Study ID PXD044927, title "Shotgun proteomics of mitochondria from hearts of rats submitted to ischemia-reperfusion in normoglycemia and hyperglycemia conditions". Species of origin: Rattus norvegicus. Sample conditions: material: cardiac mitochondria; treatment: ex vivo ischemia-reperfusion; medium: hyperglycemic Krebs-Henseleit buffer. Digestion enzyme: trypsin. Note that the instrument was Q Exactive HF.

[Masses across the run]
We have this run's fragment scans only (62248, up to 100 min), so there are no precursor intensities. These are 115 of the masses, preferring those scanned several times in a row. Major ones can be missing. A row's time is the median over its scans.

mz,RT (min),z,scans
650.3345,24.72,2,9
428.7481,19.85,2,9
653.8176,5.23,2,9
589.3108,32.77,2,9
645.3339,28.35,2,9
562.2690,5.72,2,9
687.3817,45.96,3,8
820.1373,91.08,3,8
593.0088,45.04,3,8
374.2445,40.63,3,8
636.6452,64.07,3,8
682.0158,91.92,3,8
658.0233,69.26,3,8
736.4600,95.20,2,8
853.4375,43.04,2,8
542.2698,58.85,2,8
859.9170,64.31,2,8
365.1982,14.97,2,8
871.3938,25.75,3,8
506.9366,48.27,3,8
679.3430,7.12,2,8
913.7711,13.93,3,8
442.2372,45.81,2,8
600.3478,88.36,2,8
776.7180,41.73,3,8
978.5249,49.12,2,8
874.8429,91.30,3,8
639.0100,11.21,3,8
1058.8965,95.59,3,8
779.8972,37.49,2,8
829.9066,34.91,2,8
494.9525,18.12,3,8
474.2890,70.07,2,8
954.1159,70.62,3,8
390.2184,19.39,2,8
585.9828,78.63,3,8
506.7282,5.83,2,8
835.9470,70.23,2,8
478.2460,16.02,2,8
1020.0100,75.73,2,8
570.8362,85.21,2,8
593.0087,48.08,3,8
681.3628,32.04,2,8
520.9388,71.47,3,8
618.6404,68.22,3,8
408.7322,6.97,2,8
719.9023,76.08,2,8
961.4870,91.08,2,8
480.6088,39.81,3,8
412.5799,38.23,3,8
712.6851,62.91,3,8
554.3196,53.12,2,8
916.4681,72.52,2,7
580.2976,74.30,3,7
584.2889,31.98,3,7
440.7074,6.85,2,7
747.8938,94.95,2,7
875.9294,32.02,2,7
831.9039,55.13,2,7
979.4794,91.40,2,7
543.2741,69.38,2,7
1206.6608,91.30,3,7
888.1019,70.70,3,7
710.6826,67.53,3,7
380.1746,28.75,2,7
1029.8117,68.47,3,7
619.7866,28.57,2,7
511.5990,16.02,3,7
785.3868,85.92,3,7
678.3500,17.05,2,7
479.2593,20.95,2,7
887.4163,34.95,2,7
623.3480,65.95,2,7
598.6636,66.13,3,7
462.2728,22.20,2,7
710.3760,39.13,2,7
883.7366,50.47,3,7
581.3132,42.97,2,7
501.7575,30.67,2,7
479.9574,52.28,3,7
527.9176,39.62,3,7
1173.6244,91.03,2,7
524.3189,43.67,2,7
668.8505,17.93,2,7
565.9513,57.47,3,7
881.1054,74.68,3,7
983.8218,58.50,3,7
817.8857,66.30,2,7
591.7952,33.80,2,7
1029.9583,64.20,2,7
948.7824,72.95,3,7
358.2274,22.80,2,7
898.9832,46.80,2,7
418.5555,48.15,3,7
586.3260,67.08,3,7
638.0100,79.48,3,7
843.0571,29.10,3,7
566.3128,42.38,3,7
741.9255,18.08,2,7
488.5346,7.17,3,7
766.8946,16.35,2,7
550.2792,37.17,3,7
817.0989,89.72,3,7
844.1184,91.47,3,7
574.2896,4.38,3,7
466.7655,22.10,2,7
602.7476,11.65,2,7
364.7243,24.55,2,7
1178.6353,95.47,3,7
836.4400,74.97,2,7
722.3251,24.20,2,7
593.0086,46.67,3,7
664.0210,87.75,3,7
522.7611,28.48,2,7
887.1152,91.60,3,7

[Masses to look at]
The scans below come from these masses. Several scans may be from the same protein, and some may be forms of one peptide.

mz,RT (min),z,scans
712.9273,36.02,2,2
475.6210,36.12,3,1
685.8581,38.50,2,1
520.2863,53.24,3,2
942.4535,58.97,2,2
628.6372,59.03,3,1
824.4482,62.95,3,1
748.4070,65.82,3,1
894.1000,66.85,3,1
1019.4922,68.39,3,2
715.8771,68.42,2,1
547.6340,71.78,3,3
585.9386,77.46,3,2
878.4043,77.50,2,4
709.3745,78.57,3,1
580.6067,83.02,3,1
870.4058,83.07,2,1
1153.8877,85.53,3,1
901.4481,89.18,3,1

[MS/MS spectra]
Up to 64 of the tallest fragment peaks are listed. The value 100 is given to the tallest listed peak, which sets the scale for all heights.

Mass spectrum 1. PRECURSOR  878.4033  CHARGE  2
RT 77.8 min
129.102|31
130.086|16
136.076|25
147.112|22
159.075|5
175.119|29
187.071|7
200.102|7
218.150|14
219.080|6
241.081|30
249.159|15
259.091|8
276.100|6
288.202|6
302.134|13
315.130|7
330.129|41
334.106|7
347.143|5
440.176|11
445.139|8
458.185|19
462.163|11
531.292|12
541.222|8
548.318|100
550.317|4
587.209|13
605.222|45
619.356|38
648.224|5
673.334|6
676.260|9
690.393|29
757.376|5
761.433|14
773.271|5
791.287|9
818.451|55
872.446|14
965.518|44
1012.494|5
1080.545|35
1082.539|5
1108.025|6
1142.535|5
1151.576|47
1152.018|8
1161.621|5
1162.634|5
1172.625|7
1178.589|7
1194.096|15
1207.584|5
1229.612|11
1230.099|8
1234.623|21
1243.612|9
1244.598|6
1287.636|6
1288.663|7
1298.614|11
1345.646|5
Ions assigned:
mz,ion
548.318,y(4)
818.451,y(8)
1151.576,y(11)
605.222,b(5)
965.518,y(9)
330.129,b(3)
619.356,y(5)
1080.545,y(10)
241.081,b(2)-18
175.119,y(1)
690.393,y(6)
136.076,Y immonium
1234.623,y(12)-64
458.185,b(4)
761.433,y(7)
587.209,b(5)-18
302.134,a(3)
531.292,y(4)-17
1298.614,y(12)
462.163,int(DAQM[Oxidation])
440.176,b(4)-18
791.287,b(7)
676.260,b(6)
259.091,b(2)
541.222,b(5)-64
187.071,int(DA)
315.130,int(DAQ)
200.102,int(AQ)
334.106,int(M[Oxidation]AD)
288.202,y(2)
219.080,int(M[Oxidation]A)
276.100,int(QM[Oxidation])
773.271,b(7)-18
159.075,int(DA-28)
Match: [Acetyl]-TDAQM[Oxidation]ADFGAAAPYLR, probability 99%
Protein: a variant or close relative of Myosin-6 (Myh6, P02563)

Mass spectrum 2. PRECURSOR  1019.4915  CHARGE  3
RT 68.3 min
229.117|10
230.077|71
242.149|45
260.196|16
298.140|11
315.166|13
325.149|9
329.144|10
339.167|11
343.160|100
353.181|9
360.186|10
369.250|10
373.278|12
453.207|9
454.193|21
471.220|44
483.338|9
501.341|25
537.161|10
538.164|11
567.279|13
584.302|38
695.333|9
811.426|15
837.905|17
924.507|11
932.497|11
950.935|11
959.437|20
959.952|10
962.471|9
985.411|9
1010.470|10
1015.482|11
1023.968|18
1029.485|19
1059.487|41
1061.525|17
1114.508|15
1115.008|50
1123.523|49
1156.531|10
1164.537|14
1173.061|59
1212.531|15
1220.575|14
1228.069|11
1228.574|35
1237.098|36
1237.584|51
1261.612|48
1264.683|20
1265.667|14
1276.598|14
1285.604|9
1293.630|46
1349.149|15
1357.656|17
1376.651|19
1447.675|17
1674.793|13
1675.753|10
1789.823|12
Ions assigned:
mz,ion
343.160,b(3)
230.077,b(2)
1173.061,y(20)^2
1115.008,y(19)-17^2
1123.523,y(19)^2
1293.630,y(22)^2
242.149,int(LQ)
471.220,b(4)
1059.487,y(18)^2
584.302,b(5)
1237.098,y(21)^2
1228.574,y(21)-17^2
501.341,y(4)
454.193,b(4)-17
1357.656,y(23)^2
260.196,y(2)
1212.531,b(21)-17^2
1349.149,y(23)-17^2
1114.508,y(19)-18^2
811.426,b(7)
1164.537,y(20)-17^2
315.166,a(3)
567.279,b(5)-17
373.278,y(3)
1228.069,y(21)-18^2
229.117,int(DL)
325.149,b(3)-18
695.333,b(6)-17
453.207,b(4)-18
Match: NDLQLQVQSEADSLADAEERC[Nethylmaleimide]DQLIK, probability 90%
Protein: a variant or close relative of Myosin-6 (Myh6, P02563)

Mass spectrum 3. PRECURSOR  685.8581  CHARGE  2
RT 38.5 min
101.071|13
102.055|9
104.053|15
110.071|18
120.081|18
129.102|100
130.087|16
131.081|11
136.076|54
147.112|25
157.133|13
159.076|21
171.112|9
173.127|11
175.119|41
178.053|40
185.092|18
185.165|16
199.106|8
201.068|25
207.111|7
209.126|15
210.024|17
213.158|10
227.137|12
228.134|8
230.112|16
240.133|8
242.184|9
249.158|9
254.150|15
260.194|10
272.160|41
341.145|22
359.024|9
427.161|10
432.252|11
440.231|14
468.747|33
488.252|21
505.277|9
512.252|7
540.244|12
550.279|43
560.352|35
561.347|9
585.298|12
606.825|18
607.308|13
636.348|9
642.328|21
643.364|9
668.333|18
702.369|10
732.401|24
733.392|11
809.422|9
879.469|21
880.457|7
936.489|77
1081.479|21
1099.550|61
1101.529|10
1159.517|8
Ions assigned:
mz,ion
936.489,y(9)
1099.550,y(10)
136.076,Y immonium
550.279,y(10)^2
175.119,y(1)
272.160,b(3)
560.352,y(5)
468.747,y(9)^2
732.401,y(7)
159.076,b(2)
879.469,y(8)
606.825,y(11)^2
120.081,F immonium
254.150,b(3)-18
440.231,y(8)^2
131.081,a(2)
432.252,y(4)
Match: SAIYGFGDKGSLR, probability 99%
Protein: Saccharopine dehydrogenase-like oxidoreductase (Sccpdh, Q6AY30)

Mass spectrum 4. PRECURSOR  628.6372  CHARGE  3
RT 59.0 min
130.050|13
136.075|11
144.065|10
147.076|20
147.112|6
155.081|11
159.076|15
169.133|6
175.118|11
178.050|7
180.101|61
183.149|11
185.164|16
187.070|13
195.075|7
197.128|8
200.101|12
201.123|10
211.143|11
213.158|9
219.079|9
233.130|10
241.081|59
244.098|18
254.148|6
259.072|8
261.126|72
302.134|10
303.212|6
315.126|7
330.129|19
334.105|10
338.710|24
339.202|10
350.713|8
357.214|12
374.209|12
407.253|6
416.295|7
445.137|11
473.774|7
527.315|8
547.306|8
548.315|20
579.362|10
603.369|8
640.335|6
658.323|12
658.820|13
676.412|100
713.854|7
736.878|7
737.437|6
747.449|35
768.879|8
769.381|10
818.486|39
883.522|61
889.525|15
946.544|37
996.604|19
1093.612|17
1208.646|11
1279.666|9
Against scan 1, the neutral mass is about 128.10 Da heavier. The peaks in common include scan 1's b(3). Shifted by that mass: scan 1's y(1) to 303.212 (y(2) here), y(2) to 416.295 (y(3) here), y(4) to 676.412 (y(5) here), y(5) to 747.449 (y(6) here), y(6) to 818.486 (y(7) here).
Ions assigned:
mz,ion
676.412,y(5)
241.081,b(2)-18
818.486,y(7)
946.544,y(9)
747.449,y(6)
338.710,y(5)^2
330.129,b(3)
1093.612,y(10)
159.076,int(DA-28)
889.525,y(8)
187.070,int(DA)
200.101,int(AQ)
136.075,Y immonium
1208.646,y(11)
334.105,int(M[Oxidation]AD)
579.362,y(4)
769.381,y(14)-17^2
144.065,b(1)
302.134,a(3)
219.079,int(M[Oxidation]A)
1279.666,y(12)
768.879,y(14)-18^2
547.306,y(10)^2
315.126,int(DAQ)
713.854,y(13)^2
473.774,y(9)^2
416.295,y(3)
147.112,y(1)
303.212,y(2)
640.335,y(12)^2
Match: [Acetyl]-TDAQM[Oxidation]ADFGAAAPYLRK, probability 99%
Protein: a variant or close relative of Myosin-6 (Myh6, P02563)
Likely co-fragmented peptide: IM[Oxidation]IPLKTSPLQ, 2+, precursor 628.87. Ions: y(1) 147.076, b(2) 261.126, y(3) 357.214, b(3) 374.209, y(8) 883.522, y(9) 996.604

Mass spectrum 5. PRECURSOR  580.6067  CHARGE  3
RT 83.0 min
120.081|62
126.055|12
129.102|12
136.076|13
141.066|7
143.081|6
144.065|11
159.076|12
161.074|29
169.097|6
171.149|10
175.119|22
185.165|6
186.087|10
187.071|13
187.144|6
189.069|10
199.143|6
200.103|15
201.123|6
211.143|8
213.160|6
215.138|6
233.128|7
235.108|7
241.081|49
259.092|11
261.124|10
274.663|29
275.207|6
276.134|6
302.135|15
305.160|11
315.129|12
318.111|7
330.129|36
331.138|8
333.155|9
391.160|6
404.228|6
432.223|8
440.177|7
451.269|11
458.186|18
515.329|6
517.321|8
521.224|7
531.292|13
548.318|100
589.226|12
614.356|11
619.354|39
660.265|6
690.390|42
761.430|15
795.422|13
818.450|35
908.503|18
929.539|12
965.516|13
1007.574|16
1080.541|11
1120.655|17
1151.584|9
Compared with scan 1, the neutral mass is about 15.99 Da lighter. Recurring here: scan 1's y(4), y(5), y(6), y(7), y(8), y(9), y(10) and y(11). Shifted by that mass: that scan's b(5) to 589.226, b(6) to 660.265.
Ions assigned:
mz,ion
548.318,y(4)
120.081,F immonium
241.081,b(2)-18
690.390,y(6)
619.354,y(5)
330.129,b(3)
818.450,y(8)
274.663,y(4)^2
175.119,y(1)
458.186,b(4)
302.135,a(3)
200.103,int(AQ)
761.430,y(7)
136.076,Y immonium
531.292,y(4)-17
187.071,int(DA)
965.516,y(9)
589.226,b(5)
159.076,int(DA-28)
315.129,int(DAQ)
144.065,b(1)
451.269,y(3)
259.092,b(2)
1080.541,y(10)
261.124,int(PY)
1151.584,y(11)
233.128,int(PY-28)
318.111,int(MAD)
440.177,b(4)-18
169.097,int(AP)
276.134,int(FGA)
143.081,int(AA)
660.265,b(6)
391.160,int(ADFG)
Match: [Acetyl]-TDAQMADFGAAAPYLR, probability 99%
Protein: a variant or close relative of Myosin-6 (Myh6, P02563)
Likely co-fragmented peptide: GMGGAFVLVLYDEIKK, 3+, precursor 580.65. Ions: b(2) 189.069, y(2) 275.207, y(6) 795.422, y(7) 908.503, y(8) 1007.574, y(9) 1120.655

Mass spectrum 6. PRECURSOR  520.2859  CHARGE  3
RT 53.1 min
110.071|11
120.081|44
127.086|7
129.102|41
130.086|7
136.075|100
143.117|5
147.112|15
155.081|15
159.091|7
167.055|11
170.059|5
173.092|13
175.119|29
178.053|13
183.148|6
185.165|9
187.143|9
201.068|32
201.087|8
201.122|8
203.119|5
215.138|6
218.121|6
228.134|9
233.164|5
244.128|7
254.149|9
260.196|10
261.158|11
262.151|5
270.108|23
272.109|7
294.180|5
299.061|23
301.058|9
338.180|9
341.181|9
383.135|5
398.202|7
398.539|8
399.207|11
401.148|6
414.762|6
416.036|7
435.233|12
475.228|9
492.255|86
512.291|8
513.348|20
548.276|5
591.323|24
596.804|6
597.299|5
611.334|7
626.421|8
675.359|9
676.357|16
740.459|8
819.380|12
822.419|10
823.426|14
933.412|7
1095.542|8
Ions assigned:
mz,ion
136.075,Y immonium
492.255,y(4)
175.119,y(1)
591.323,y(5)
819.380,y(6)
435.233,y(3)
254.149,int(VGP)
338.180,y(2)
475.228,y(4)-17
626.421,b(6)
740.459,b(7)
933.412,y(7)
611.334,b(11)^2
218.121,y(3)^2
Match: KATLVLNC[Nethylmaleimide]VGPYR, probability 99%
Protein: Saccharopine dehydrogenase-like oxidoreductase (Sccpdh, Q6AY30)

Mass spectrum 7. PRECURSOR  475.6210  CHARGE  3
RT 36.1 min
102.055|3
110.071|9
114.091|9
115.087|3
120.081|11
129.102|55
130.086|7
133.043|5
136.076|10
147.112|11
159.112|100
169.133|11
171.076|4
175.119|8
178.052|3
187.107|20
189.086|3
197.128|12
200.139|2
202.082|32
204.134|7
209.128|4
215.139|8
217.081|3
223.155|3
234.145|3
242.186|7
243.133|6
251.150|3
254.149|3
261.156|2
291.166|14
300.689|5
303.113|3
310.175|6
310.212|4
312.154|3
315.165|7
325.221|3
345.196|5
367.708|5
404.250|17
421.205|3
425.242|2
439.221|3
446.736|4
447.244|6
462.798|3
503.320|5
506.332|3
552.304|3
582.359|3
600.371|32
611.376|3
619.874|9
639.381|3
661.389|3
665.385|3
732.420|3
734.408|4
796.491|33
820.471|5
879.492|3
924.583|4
Ions assigned:
mz,ion
159.112,a(2)
129.102,y(1)-18
796.491,y(8)
202.082,int(SN)
600.371,y(6)
187.107,b(2)
404.250,y(4)
291.166,y(3)
197.128,int(PV)
147.112,y(1)
169.133,int(PV-28)
619.874,y(12)^2
315.165,int(SNL)
242.186,int(LK)
130.086,y(1)-17
300.689,y(6)^2
503.320,y(5)
924.583,y(9)
310.212,int(PVI)
234.145,y(2)
506.332,int(PVPVI)
462.798,y(9)^2
325.221,int(KPV)
582.359,y(6)-18
Match: SVSNLKPVPVIGSK, probability 99%
Protein: Saccharopine dehydrogenase-like oxidoreductase (Sccpdh, Q6AY30)

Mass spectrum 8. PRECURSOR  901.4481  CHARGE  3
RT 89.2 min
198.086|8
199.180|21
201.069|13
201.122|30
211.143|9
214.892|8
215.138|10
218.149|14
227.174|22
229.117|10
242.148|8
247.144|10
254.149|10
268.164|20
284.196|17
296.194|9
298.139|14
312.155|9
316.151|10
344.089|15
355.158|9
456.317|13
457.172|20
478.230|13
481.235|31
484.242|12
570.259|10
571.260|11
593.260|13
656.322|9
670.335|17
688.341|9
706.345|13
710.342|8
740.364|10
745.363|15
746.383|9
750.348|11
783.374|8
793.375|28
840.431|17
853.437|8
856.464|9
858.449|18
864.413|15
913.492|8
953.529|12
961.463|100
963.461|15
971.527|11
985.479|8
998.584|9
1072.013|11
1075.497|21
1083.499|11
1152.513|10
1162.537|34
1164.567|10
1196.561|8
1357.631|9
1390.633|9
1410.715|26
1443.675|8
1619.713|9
Ions assigned:
mz,ion
961.463,y(9)
1162.537,y(11)
481.235,y(9)^2
201.122,y(2)-17
793.375,y(7)
227.174,int(II)
1075.497,y(10)
199.180,int(II-28)
268.164,b(3)-18
457.172,int(IC[Nethylmaleimide]D)
858.449,b(9)
670.335,b(7)-18
284.196,int(GII)
840.431,b(9)-18
864.413,y(8)
344.089,int(C[Nethylmaleimide]D)
745.363,b(8)
218.149,y(2)
298.139,int(SEV-18)
593.260,y(5)
706.345,y(6)
478.230,y(4)
953.529,b(10)-18
484.242,int(PASLD)
971.527,b(10)
215.138,int(TL)
570.259,int(IIC[Nethylmaleimide]D)
316.151,int(SEV)
229.117,int(EV)
688.341,b(7)
1390.633,y(13)
Match: ATLSSEVGIIIC[Nethylmaleimide]DISNPASLDEMAK, probability 99%
Protein: Saccharopine dehydrogenase-like oxidoreductase (Sccpdh, Q6AY30)

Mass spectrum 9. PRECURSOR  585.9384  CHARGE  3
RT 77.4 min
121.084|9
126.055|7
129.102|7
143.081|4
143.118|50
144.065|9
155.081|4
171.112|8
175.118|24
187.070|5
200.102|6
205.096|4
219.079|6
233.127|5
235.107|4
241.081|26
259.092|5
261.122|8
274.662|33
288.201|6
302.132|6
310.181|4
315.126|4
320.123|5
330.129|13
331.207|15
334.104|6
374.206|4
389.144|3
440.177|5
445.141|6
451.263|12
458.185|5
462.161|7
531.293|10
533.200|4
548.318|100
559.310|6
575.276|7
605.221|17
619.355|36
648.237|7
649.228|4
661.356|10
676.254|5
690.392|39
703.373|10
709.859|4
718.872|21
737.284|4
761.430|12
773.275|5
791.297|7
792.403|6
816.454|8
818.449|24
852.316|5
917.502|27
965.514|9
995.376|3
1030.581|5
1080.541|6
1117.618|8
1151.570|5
The same neutral mass as scan 1, in a different charge state and at about the same time. Recurring here: that scan's y(4), y(5), y(6), y(7), y(8), y(9), y(10) and y(11).
Ions assigned:
mz,ion
548.318,y(4)
690.392,y(6)
619.355,y(5)
274.662,y(4)^2
241.081,b(2)-18
818.449,y(8)
175.118,y(1)
605.221,b(5)
330.129,b(3)
451.263,y(3)
761.430,y(7)
531.293,y(4)-17
144.065,b(1)
965.514,y(9)
261.122,int(PY)
462.161,int(DAQM[Oxidation])
302.132,a(3)
200.102,int(AQ)
334.104,int(M[Oxidation]AD)
1080.541,y(10)
219.079,int(M[Oxidation]A)
288.201,y(2)
233.127,int(PY-28)
676.254,b(6)
259.092,b(2)
320.123,int(DFG)
458.185,b(4)
440.177,b(4)-18
773.275,b(7)-18
187.070,int(DA)
1151.570,y(11)
310.181,y(5)^2
143.081,int(AA)
205.096,int(FG)
374.206,int(PYL)
995.376,b(9)
Match: [Acetyl]-TDAQM[Oxidation]ADFGAAAPYLR, probability 99%
Protein: a variant or close relative of Myosin-6 (Myh6, P02563)

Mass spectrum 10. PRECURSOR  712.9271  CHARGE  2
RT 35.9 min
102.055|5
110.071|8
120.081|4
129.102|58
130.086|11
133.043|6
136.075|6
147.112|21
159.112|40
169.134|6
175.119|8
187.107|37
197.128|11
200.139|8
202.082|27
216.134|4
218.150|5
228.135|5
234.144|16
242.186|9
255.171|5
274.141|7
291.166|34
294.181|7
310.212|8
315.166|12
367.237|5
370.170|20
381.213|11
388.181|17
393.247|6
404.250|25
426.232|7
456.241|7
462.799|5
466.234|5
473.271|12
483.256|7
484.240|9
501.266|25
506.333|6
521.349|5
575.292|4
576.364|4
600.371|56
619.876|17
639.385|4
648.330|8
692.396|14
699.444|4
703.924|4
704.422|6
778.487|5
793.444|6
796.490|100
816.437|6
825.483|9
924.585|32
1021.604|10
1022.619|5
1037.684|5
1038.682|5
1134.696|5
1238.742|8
The same neutral mass as scan 7, at another charge and at about the same time. Recurring here: scan 7's y(2), y(3), y(4), y(6), y(8), y(9), y(9)^2 and y(12)^2.
Ions assigned:
mz,ion
796.490,y(8)
129.102,y(1)-18
600.371,y(6)
159.112,a(2)
187.107,b(2)
291.166,y(3)
924.585,y(9)
202.082,int(SN)
404.250,y(4)
501.266,b(5)
147.112,y(1)
370.170,b(4)-18
619.876,y(12)^2
388.181,b(4)
234.144,y(2)
473.271,a(5)
315.166,int(SNL)
197.128,int(PV)
130.086,y(1)-17
1021.604,b(10)
242.186,int(LK)
484.240,b(5)-17
825.483,b(8)
310.212,int(PVI)
1238.742,y(12)
200.139,int(NL-28)
274.141,b(3)
483.256,b(5)-18
294.181,int(PVP)
506.333,int(PVPVI)
393.247,int(PVPV)
704.422,parent-18^2 iso1
169.134,int(PV-28)
228.135,int(NL)
1134.696,b(11)
778.487,y(8)-18
462.799,y(9)^2
699.444,y(7)
576.364,y(11)^2
216.134,y(2)-18
703.924,parent-18^2
Match: SVSNLKPVPVIGSK, probability 99%
Protein: Saccharopine dehydrogenase-like oxidoreductase (Sccpdh, Q6AY30)

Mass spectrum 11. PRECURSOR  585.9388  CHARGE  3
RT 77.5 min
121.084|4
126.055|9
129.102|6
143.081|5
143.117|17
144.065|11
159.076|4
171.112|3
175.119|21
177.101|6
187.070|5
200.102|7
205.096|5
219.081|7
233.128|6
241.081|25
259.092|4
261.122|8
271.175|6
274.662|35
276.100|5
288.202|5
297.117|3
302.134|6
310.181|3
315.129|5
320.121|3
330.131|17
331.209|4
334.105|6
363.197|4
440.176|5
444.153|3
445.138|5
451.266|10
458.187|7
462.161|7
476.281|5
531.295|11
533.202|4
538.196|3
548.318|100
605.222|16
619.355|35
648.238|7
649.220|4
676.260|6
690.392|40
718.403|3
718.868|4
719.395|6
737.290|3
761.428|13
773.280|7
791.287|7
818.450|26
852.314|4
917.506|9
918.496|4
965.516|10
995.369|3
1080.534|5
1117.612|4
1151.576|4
The same precursor as scan 9 and at about the same time. The peaks in common include scan 9's y(4)^2, y(5), y(5)^2, y(6), y(7), y(8), y(9) and y(11).
Ions assigned:
mz,ion
548.318,y(4)
690.392,y(6)
274.662,y(4)^2
619.355,y(5)
818.450,y(8)
241.081,b(2)-18
175.119,y(1)
330.131,b(3)
605.222,b(5)
761.428,y(7)
531.295,y(4)-17
144.065,b(1)
451.266,y(3)
965.516,y(9)
261.122,int(PY)
462.161,int(DAQM[Oxidation])
458.187,b(4)
773.280,b(7)-18
200.102,int(AQ)
791.287,b(7)
219.081,int(M[Oxidation]A)
676.260,b(6)
233.128,int(PY-28)
334.105,int(M[Oxidation]AD)
177.101,int(FG-28)
302.134,a(3)
271.175,y(2)-17
288.202,y(2)
205.096,int(FG)
315.129,int(DAQ)
187.070,int(DA)
440.176,b(4)-18
276.100,int(QM[Oxidation])
143.081,int(AA)
1151.576,y(11)
259.092,b(2)
159.076,int(DA-28)
310.181,y(5)^2
320.121,int(DFG)
995.369,b(9)
Match: [Acetyl]-TDAQM[Oxidation]ADFGAAAPYLR, probability 99%
Protein: a variant or close relative of Myosin-6 (Myh6, P02563)

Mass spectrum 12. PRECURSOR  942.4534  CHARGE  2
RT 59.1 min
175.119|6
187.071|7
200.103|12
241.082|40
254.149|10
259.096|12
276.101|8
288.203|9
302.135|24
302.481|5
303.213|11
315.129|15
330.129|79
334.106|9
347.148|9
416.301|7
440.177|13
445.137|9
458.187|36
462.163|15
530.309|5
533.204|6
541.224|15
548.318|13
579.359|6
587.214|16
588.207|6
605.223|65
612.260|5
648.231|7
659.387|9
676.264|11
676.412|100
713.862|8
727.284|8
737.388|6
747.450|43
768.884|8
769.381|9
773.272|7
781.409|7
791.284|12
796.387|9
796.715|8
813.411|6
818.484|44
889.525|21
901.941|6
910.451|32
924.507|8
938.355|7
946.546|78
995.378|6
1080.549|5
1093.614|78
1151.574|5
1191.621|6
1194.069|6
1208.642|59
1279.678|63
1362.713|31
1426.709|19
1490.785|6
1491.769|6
The same neutral mass as scan 4, in a different charge state and at about the same time. Shared peaks include scan 4's y(6), y(7), y(8), y(9), y(10), y(11), y(12) and y(13)^2.
Ions assigned:
mz,ion
676.412,y(5)
330.129,b(3)
946.546,y(9)
1093.614,y(10)
605.223,b(5)
1279.678,y(12)
1208.642,y(11)
818.484,y(7)
747.450,y(6)
241.082,b(2)-18
458.187,b(4)
910.451,parent-64^2
1362.713,y(13)-64
302.135,a(3)
889.525,y(8)
1426.709,y(13)
587.214,b(5)-18
315.129,int(DAQ)
541.224,b(5)-64
462.163,int(DAQM[Oxidation])
440.177,b(4)-18
259.096,b(2)
200.103,int(AQ)
791.284,b(7)
676.264,b(6)
303.213,y(2)
659.387,y(5)-17
334.106,int(M[Oxidation]AD)
769.381,y(14)-17^2
727.284,b(7)-64
768.884,y(14)-18^2
276.101,int(QM[Oxidation])
713.862,y(13)^2
938.355,b(8)
416.301,y(3)
187.071,int(DA)
773.272,b(7)-18
781.409,y(15)-64^2
813.411,y(15)^2
579.359,y(4)
995.378,b(9)
1191.621,y(11)-17
530.309,int(PYLR)
612.260,b(6)-64
Match: [Acetyl]-TDAQM[Oxidation]ADFGAAAPYLRK, probability 99%
Protein: a variant or close relative of Myosin-6 (Myh6, P02563)

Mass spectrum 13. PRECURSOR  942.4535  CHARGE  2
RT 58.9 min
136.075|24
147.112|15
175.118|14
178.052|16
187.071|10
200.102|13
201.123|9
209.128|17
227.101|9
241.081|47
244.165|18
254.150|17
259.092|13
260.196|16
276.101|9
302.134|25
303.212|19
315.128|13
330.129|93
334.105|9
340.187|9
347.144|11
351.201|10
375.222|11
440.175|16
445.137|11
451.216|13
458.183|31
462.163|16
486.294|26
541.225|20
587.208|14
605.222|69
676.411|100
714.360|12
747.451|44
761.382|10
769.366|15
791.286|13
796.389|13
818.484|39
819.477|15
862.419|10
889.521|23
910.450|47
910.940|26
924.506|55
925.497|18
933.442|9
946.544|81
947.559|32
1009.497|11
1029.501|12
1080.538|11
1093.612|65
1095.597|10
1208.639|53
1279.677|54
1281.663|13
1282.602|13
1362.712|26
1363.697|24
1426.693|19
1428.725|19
Same precursor as scan 12 and at about the same time. Shared peaks include that scan's y(5), y(6), y(7), y(8), y(9), y(10), y(11) and y(12).
Ions assigned:
mz,ion
676.411,y(5)
330.129,b(3)
946.544,y(9)
605.222,b(5)
1093.612,y(10)
1279.677,y(12)
1208.639,y(11)
241.081,b(2)-18
910.450,parent-64^2
747.451,y(6)
818.484,y(7)
458.183,b(4)
1362.712,y(13)-64
302.134,a(3)
136.075,Y immonium
889.521,y(8)
541.225,b(5)-64
303.212,y(2)
462.163,int(DAQM[Oxidation])
440.175,b(4)-18
769.366,y(14)-17^2
147.112,y(1)
587.208,b(5)-18
259.092,b(2)
315.128,int(DAQ)
200.102,int(AQ)
791.286,b(7)
187.071,int(DA)
276.101,int(QM[Oxidation])
933.442,parent-18^2
334.105,int(M[Oxidation]AD)
Match: [Acetyl]-TDAQM[Oxidation]ADFGAAAPYLRK, probability 99%
Protein: a variant or close relative of Myosin-6 (Myh6, P02563)

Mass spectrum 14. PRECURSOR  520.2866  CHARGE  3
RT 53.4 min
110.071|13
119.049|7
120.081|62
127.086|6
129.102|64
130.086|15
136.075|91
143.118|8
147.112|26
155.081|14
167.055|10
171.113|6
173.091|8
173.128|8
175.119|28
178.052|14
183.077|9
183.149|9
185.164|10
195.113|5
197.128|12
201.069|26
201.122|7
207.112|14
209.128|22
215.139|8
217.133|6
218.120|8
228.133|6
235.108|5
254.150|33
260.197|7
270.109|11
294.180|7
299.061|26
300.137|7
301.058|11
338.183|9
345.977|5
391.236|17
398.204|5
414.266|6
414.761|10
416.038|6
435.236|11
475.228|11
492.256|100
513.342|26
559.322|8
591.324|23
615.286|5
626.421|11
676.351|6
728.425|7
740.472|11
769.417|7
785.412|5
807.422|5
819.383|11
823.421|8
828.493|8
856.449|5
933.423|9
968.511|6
The same precursor as scan 6 and at about the same time. Shared peaks include that scan's y(1), y(2), y(3), y(3)^2, y(4), y(5), y(6) and y(7).
Ions assigned:
mz,ion
492.256,y(4)
136.075,Y immonium
254.150,int(VGP)
175.119,y(1)
513.342,b(5)
591.324,y(5)
435.236,y(3)
475.228,y(4)-17
626.421,b(6)
740.472,b(7)
819.383,y(6)
338.183,y(2)
933.423,y(7)
218.120,y(3)^2
414.266,b(4)
968.511,b(8)
Match: KATLVLNC[Nethylmaleimide]VGPYR, probability 99%
Protein: Saccharopine dehydrogenase-like oxidoreductase (Sccpdh, Q6AY30)

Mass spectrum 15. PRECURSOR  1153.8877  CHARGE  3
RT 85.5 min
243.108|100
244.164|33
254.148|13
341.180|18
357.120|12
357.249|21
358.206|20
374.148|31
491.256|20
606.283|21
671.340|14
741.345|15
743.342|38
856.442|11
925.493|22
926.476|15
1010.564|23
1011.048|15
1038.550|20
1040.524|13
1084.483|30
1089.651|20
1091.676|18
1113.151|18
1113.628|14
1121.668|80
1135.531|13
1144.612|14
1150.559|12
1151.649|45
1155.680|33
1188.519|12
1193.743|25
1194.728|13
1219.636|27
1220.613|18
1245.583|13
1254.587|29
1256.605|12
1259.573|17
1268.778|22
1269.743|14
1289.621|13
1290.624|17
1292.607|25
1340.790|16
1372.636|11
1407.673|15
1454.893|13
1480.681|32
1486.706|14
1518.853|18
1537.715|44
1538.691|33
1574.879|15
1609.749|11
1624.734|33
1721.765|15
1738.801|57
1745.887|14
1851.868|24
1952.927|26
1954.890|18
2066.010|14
Ions assigned:
mz,ion
243.108,b(2)
1738.801,y(15)
1537.715,y(13)
743.342,y(6)
1624.734,y(14)
1480.681,y(12)
374.148,b(3)
1084.483,y(8)
1254.587,y(10)
1952.927,y(17)
1851.868,y(16)
606.283,y(5)
491.256,y(4)
741.345,b(7)-18
1721.765,y(15)-17
2066.010,y(18)
1150.559,y(20)^2
357.120,b(3)-17
856.442,y(7)
Match: NQMNGTLTAVESFLTINSGPEGLC[Nethylmaleimide]IHDGTWK selected as M+1, probability 85%; else NQMN[Deamidated]GTLTAVESFLTINSGPEGLC[Nethylmaleimide]IHDGTWK, probability 10%
The extra dalton could be deamidation or an isotope peak.
Protein: Saccharopine dehydrogenase-like oxidoreductase (Sccpdh, Q6AY30)

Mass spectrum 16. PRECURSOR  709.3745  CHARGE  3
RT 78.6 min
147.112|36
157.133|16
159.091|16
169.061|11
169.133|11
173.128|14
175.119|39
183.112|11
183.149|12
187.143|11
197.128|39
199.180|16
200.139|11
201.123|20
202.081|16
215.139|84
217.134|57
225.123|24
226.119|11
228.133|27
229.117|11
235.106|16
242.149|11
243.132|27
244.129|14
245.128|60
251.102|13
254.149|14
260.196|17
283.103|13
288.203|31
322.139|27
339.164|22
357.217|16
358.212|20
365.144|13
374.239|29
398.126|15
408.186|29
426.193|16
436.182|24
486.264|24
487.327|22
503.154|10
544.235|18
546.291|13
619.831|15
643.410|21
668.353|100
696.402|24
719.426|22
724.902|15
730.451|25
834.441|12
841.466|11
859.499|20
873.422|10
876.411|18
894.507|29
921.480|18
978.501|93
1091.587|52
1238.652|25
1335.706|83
Ions assigned:
mz,ion
668.353,y(12)^2
978.501,y(9)
215.139,a(2)
1335.706,y(12)
245.128,int(PF)
217.134,int(PF-28)
1091.587,y(10)
175.119,y(1)
322.139,int(SYA)
243.132,b(2)
228.133,int(LN)
1238.652,y(11)
225.123,b(2)-18
436.182,int(NSYA)
339.164,b(3)-18
719.426,y(6)
358.212,int(IPF)
921.480,y(8)
202.081,int(NS)
235.106,int(YA)
426.193,b(4)-18
724.902,y(13)^2
619.831,y(11)^2
365.144,int(NSY)
251.102,int(SY)
546.291,y(10)^2
834.441,y(7)
200.139,int(LN-28)
Match: ELNSYAIPFLGSDMSVVKR, probability 90%
Protein: Saccharopine dehydrogenase-like oxidoreductase (Sccpdh, Q6AY30)

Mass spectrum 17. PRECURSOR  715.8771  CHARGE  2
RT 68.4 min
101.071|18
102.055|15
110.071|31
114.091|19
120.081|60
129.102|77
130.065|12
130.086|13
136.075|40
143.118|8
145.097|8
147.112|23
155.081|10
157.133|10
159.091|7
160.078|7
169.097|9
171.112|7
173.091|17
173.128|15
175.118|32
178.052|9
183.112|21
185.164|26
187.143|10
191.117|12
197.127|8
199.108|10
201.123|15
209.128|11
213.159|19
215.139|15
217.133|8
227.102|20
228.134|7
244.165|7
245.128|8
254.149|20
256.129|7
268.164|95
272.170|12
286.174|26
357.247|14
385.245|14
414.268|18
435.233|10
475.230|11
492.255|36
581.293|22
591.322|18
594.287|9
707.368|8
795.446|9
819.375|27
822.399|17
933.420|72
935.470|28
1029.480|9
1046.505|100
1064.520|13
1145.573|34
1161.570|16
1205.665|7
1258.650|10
Relative to scan 6, this peptide measures about 128.10 Da lighter. Shared peaks include that scan's y(1), y(3), y(4), y(5), y(6) and y(7).
Ions assigned:
mz,ion
1046.505,y(8)
268.164,b(3)-18
933.420,y(7)
136.075,Y immonium
492.255,y(4)
1145.573,y(9)
175.118,y(1)
819.375,y(6)
185.164,int(LV-28)
286.174,b(3)
254.149,int(VGP)
213.159,int(LV)
591.322,y(5)
173.091,b(2)
215.139,int(TL)
385.245,b(4)
357.247,a(4)
475.230,y(4)-17
187.143,int(TL-28)
1258.650,y(10)
155.081,b(2)-18
435.233,y(3)
1029.480,y(8)-17
145.097,a(2)
197.127,int(TL-18)
228.134,int(LN)
Match: ATLVLNC[Nethylmaleimide]VGPYR, probability 99%
Protein: Saccharopine dehydrogenase-like oxidoreductase (Sccpdh, Q6AY30)

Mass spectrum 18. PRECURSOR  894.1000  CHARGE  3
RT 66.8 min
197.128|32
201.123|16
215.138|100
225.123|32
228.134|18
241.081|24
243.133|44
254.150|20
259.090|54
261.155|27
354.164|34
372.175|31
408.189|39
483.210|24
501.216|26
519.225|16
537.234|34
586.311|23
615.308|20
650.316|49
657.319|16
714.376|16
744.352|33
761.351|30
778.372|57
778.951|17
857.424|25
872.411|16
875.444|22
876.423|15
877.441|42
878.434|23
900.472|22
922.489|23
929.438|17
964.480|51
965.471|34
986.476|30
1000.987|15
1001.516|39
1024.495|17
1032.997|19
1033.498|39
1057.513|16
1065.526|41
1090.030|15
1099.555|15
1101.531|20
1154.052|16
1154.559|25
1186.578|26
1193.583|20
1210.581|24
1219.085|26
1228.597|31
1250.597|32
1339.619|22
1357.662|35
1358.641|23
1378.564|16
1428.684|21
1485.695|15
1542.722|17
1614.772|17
Ions assigned:
mz,ion
215.138,a(2)
778.372,y(6)
259.090,int(EE)
650.316,y(5)
243.133,b(2)
408.189,y(3)
1357.662,b(11)
354.164,b(3)-18
537.234,y(4)
225.123,b(2)-18
372.175,b(3)
1228.597,b(10)
761.351,y(6)-17
986.476,b(8)
261.155,y(2)
501.216,b(4)
241.081,int(EE-18)
483.210,b(4)-18
1339.619,b(11)-18
1428.684,b(12)
714.376,y(6)-64
201.123,int(IS)
519.225,y(4)-18
1099.555,b(9)
Match: ELEEISERLEEASGATSAQIEM[Oxidation]NK, probability 90%
Protein: a variant or close relative of Myosin-6 (Myh6, P02563)

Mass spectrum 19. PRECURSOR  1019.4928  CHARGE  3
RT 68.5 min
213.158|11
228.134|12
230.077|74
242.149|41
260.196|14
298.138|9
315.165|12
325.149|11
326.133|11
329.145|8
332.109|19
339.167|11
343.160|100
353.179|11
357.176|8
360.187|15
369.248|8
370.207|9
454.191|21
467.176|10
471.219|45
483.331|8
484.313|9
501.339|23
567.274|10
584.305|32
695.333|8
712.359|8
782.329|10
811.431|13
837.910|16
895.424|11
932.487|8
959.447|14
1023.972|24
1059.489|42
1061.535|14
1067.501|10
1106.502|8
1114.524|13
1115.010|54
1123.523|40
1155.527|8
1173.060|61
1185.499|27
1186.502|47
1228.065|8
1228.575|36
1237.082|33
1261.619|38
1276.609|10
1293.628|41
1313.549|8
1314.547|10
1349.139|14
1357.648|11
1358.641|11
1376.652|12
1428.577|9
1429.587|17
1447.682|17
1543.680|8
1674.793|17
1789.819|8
The same precursor as scan 2 and at about the same time. Shared peaks include scan 2's y(2), y(4), y(18)^2, y(19)^2, y(20)^2, y(21)^2, y(22)^2 and y(23)^2.
Ions assigned:
mz,ion
343.160,b(3)
230.077,b(2)
1173.060,y(20)^2
1115.010,y(19)-17^2
471.219,b(4)
1059.489,y(18)^2
242.149,int(LQ)
1293.628,y(22)^2
1123.523,y(19)^2
1228.575,y(21)-17^2
1237.082,y(21)^2
584.305,b(5)
501.339,y(4)
454.191,b(4)-17
1349.139,y(23)-17^2
260.196,y(2)
1114.524,y(19)-18^2
811.431,b(7)
315.165,a(3)
228.134,int(QV)
326.133,b(3)-17
1357.648,y(23)^2
325.149,b(3)-18
567.274,b(5)-17
370.207,int(QLQ)
484.313,y(4)-17
695.333,b(6)-17
712.359,b(6)
357.176,int(DLQ)
1228.065,y(21)-18^2
483.331,y(4)-18
Match: NDLQLQVQSEADSLADAEERC[Nethylmaleimide]DQLIK, probability 90%
Protein: a variant or close relative of Myosin-6 (Myh6, P02563)

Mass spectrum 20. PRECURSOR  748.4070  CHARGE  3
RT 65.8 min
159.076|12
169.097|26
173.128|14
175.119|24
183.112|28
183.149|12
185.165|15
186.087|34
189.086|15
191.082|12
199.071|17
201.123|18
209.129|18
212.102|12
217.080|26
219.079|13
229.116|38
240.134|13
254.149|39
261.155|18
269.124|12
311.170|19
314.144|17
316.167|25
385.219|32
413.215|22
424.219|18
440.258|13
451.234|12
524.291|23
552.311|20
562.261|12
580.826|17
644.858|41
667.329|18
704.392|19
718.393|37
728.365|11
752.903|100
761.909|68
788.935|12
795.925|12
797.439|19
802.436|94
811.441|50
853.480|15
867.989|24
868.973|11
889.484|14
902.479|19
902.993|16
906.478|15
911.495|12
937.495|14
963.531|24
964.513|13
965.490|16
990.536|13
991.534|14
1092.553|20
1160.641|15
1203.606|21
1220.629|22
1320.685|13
Ions assigned:
mz,ion
752.903,b(13)-18^2
802.436,b(14)-18^2
761.909,b(13)^2
811.441,b(14)^2
644.858,b(11)^2
229.116,y(2)-18
718.393,b(12)^2
385.219,int(IDR)
183.112,int(IS-18)
217.080,int(SE)
867.989,b(15)^2
524.291,b(9)^2
902.479,b(16)-18^2
201.123,int(IS)
580.826,b(10)^2
199.071,int(SE-18)
902.993,b(16)-17^2
853.480,b(7)
1160.641,b(10)
189.086,int(SE-28)
991.534,b(8) iso1
173.128,int(IS-28)
990.536,b(8)
911.495,b(16)^2
Match: LIDRLNQHGIQFSVISSSEV selected as M+1, probability 90%
Protein: Saccharopine dehydrogenase-like oxidoreductase (Sccpdh, Q6AY30)

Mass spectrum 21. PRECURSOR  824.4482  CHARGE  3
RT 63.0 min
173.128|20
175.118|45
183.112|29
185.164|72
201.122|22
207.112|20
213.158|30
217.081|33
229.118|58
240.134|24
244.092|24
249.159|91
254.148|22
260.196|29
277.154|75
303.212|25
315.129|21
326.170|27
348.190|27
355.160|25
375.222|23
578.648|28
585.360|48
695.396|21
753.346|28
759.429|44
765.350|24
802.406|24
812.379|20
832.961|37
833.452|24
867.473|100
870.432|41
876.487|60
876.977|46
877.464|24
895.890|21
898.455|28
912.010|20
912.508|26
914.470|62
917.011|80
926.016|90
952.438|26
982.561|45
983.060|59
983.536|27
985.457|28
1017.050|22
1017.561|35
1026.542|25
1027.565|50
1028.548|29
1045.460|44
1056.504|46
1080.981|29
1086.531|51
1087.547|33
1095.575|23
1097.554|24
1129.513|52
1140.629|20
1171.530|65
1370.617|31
Ions assigned:
mz,ion
867.473,b(15)-18^2
926.016,b(16)^2
917.011,b(16)-18^2
876.487,b(15)^2
983.060,b(17)^2 iso1
229.118,y(2)-18
982.561,b(17)^2
759.429,b(13)^2
832.961,b(14)^2
1017.561,b(18)-17^2
1017.050,b(18)-18^2
695.396,b(12)^2
Match: TKLIDRLNQHGIQFSVISSSEV, probability 90%
Protein: Saccharopine dehydrogenase-like oxidoreductase (Sccpdh, Q6AY30)

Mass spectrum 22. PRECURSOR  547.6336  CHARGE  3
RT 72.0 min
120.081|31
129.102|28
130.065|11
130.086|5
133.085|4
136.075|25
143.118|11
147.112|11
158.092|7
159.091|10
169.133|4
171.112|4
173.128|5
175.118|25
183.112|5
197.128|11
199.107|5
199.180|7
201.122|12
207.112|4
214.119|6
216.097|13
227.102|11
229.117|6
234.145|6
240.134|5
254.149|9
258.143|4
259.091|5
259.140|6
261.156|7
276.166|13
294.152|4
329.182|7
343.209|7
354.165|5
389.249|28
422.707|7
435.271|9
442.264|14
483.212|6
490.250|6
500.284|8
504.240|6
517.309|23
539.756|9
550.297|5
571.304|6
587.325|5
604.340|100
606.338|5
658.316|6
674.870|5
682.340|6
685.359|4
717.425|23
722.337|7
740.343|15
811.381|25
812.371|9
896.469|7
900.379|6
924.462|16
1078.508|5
Ions assigned:
mz,ion
604.340,y(5)
389.249,y(3)
811.381,b(7)
175.118,y(1)
517.309,y(4)
717.425,y(6)
924.462,b(8)
740.343,b(6)
442.264,int(KEAL)
216.097,int(SQ)
276.166,y(2)
201.122,int(IS)
197.128,a(2)
500.284,y(4)-17
722.337,b(6)-18
329.182,int(KEA)
158.092,y(1)-17
896.469,a(8)
483.212,b(4)
259.140,y(2)-17
173.128,int(IS-28)
183.112,int(IS-18)
354.165,b(3)
240.134,int(EK-18)
259.091,int(EE)
207.112,b(2)-18
258.143,int(EK)
Match: [Gln->pyro-Glu]-QLEEKEALISQLTR, probability 99%
Protein: a variant or close relative of Myosin-6 (Myh6, P02563)

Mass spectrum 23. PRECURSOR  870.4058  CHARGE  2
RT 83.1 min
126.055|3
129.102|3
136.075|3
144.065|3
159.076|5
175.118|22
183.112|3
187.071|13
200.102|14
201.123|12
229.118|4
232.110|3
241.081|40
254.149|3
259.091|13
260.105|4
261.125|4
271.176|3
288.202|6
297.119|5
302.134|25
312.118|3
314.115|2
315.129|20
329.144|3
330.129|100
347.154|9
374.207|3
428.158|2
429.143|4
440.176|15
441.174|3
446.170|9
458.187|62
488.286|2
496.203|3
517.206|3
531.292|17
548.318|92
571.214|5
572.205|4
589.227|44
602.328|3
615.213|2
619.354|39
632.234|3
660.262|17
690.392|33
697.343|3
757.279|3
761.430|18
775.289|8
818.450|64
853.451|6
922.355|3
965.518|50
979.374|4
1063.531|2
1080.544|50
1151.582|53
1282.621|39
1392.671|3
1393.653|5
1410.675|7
The same neutral mass as scan 5, in a different charge state and at about the same time. The peaks in common include that scan's y(4), y(5), y(6), y(7), y(8), y(9), y(10) and y(11).
Ions assigned:
mz,ion
330.129,b(3)
548.318,y(4)
818.450,y(8)
458.187,b(4)
1151.582,y(11)
965.518,y(9)
1080.544,y(10)
589.227,b(5)
241.081,b(2)-18
1282.621,y(12)
619.354,y(5)
690.392,y(6)
302.134,a(3)
175.118,y(1)
315.129,int(DAQ)
761.430,y(7)
660.262,b(6)
531.292,y(4)-17
440.176,b(4)-18
200.102,int(AQ)
259.091,b(2)
187.071,int(DA)
446.170,int(DAQM)
775.289,b(7)
1410.675,y(13)
288.202,y(2)
571.214,b(5)-18
1393.653,y(13)-17
159.076,int(DA-28)
979.374,b(9)
261.125,int(PY)
572.205,b(5)-17
260.105,int(QM)
136.075,Y immonium
602.328,y(5)-17
374.207,int(PYL)
271.176,y(2)-17
922.355,b(8)
232.110,int(QM-28)
312.118,b(3)-18
757.279,b(7)-18
144.065,b(1)
1392.671,y(13)-18
Match: [Acetyl]-TDAQMADFGAAAPYLR, probability 99%
Protein: a variant or close relative of Myosin-6 (Myh6, P02563)

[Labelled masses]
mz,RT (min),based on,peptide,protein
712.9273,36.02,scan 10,SVSNLKPVPVIGSK,Sccpdh
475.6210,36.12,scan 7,SVSNLKPVPVIGSK,Sccpdh
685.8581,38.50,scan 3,SAIYGFGDKGSLR,Sccpdh
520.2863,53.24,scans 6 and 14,KATLVLNC[Nethylmaleimide]VGPYR,Sccpdh
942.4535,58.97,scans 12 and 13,[Acetyl]-TDAQM[Oxidation]ADFGAAAPYLRK,a variant or close relative of Myh6
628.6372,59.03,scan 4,[Acetyl]-TDAQM[Oxidation]ADFGAAAPYLRK,a variant or close relative of Myh6
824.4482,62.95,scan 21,TKLIDRLNQHGIQFSVISSSEV,Sccpdh
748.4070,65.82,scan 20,LIDRLNQHGIQFSVISSSEV selected as M+1,Sccpdh
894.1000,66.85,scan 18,ELEEISERLEEASGATSAQIEM[Oxidation]NK,a variant or close relative of Myh6
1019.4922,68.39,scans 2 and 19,NDLQLQVQSEADSLADAEERC[Nethylmaleimide]DQLIK,a variant or close relative of Myh6
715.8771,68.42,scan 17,ATLVLNC[Nethylmaleimide]VGPYR,Sccpdh
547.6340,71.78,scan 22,[Gln->pyro-Glu]-QLEEKEALISQLTR,a variant or close relative of Myh6
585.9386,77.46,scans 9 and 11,[Acetyl]-TDAQM[Oxidation]ADFGAAAPYLR,a variant or close relative of Myh6
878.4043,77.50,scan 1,[Acetyl]-TDAQM[Oxidation]ADFGAAAPYLR,a variant or close relative of Myh6
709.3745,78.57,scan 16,ELNSYAIPFLGSDMSVVKR,Sccpdh
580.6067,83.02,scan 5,[Acetyl]-TDAQMADFGAAAPYLR,a variant or close relative of Myh6
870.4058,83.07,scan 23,[Acetyl]-TDAQMADFGAAAPYLR,a variant or close relative of Myh6
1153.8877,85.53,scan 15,NQMNGTLTAVESFLTINSGPEGLC[Nethylmaleimide]IHDGTWK selected as M+1,Sccpdh
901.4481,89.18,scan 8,ATLSSEVGIIIC[Nethylmaleimide]DISNPASLDEMAK,Sccpdh

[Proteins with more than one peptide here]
- Scans 1, 2, 4, 5, 9, 11, 12, 13, 18, 19, 22 and 23: 5 peptides of Myosin-6 (Myh6, P02563) or of its close relatives.
- Scans 3, 6, 7, 8, 10, 14, 15, 16, 17, 20 and 21: 9 peptides of Saccharopine dehydrogenase-like oxidoreductase (Sccpdh, Q6AY30). These scans cover residues 66-103, 168-211, 215-228, 240-258 and 408-429 of its 429 residues.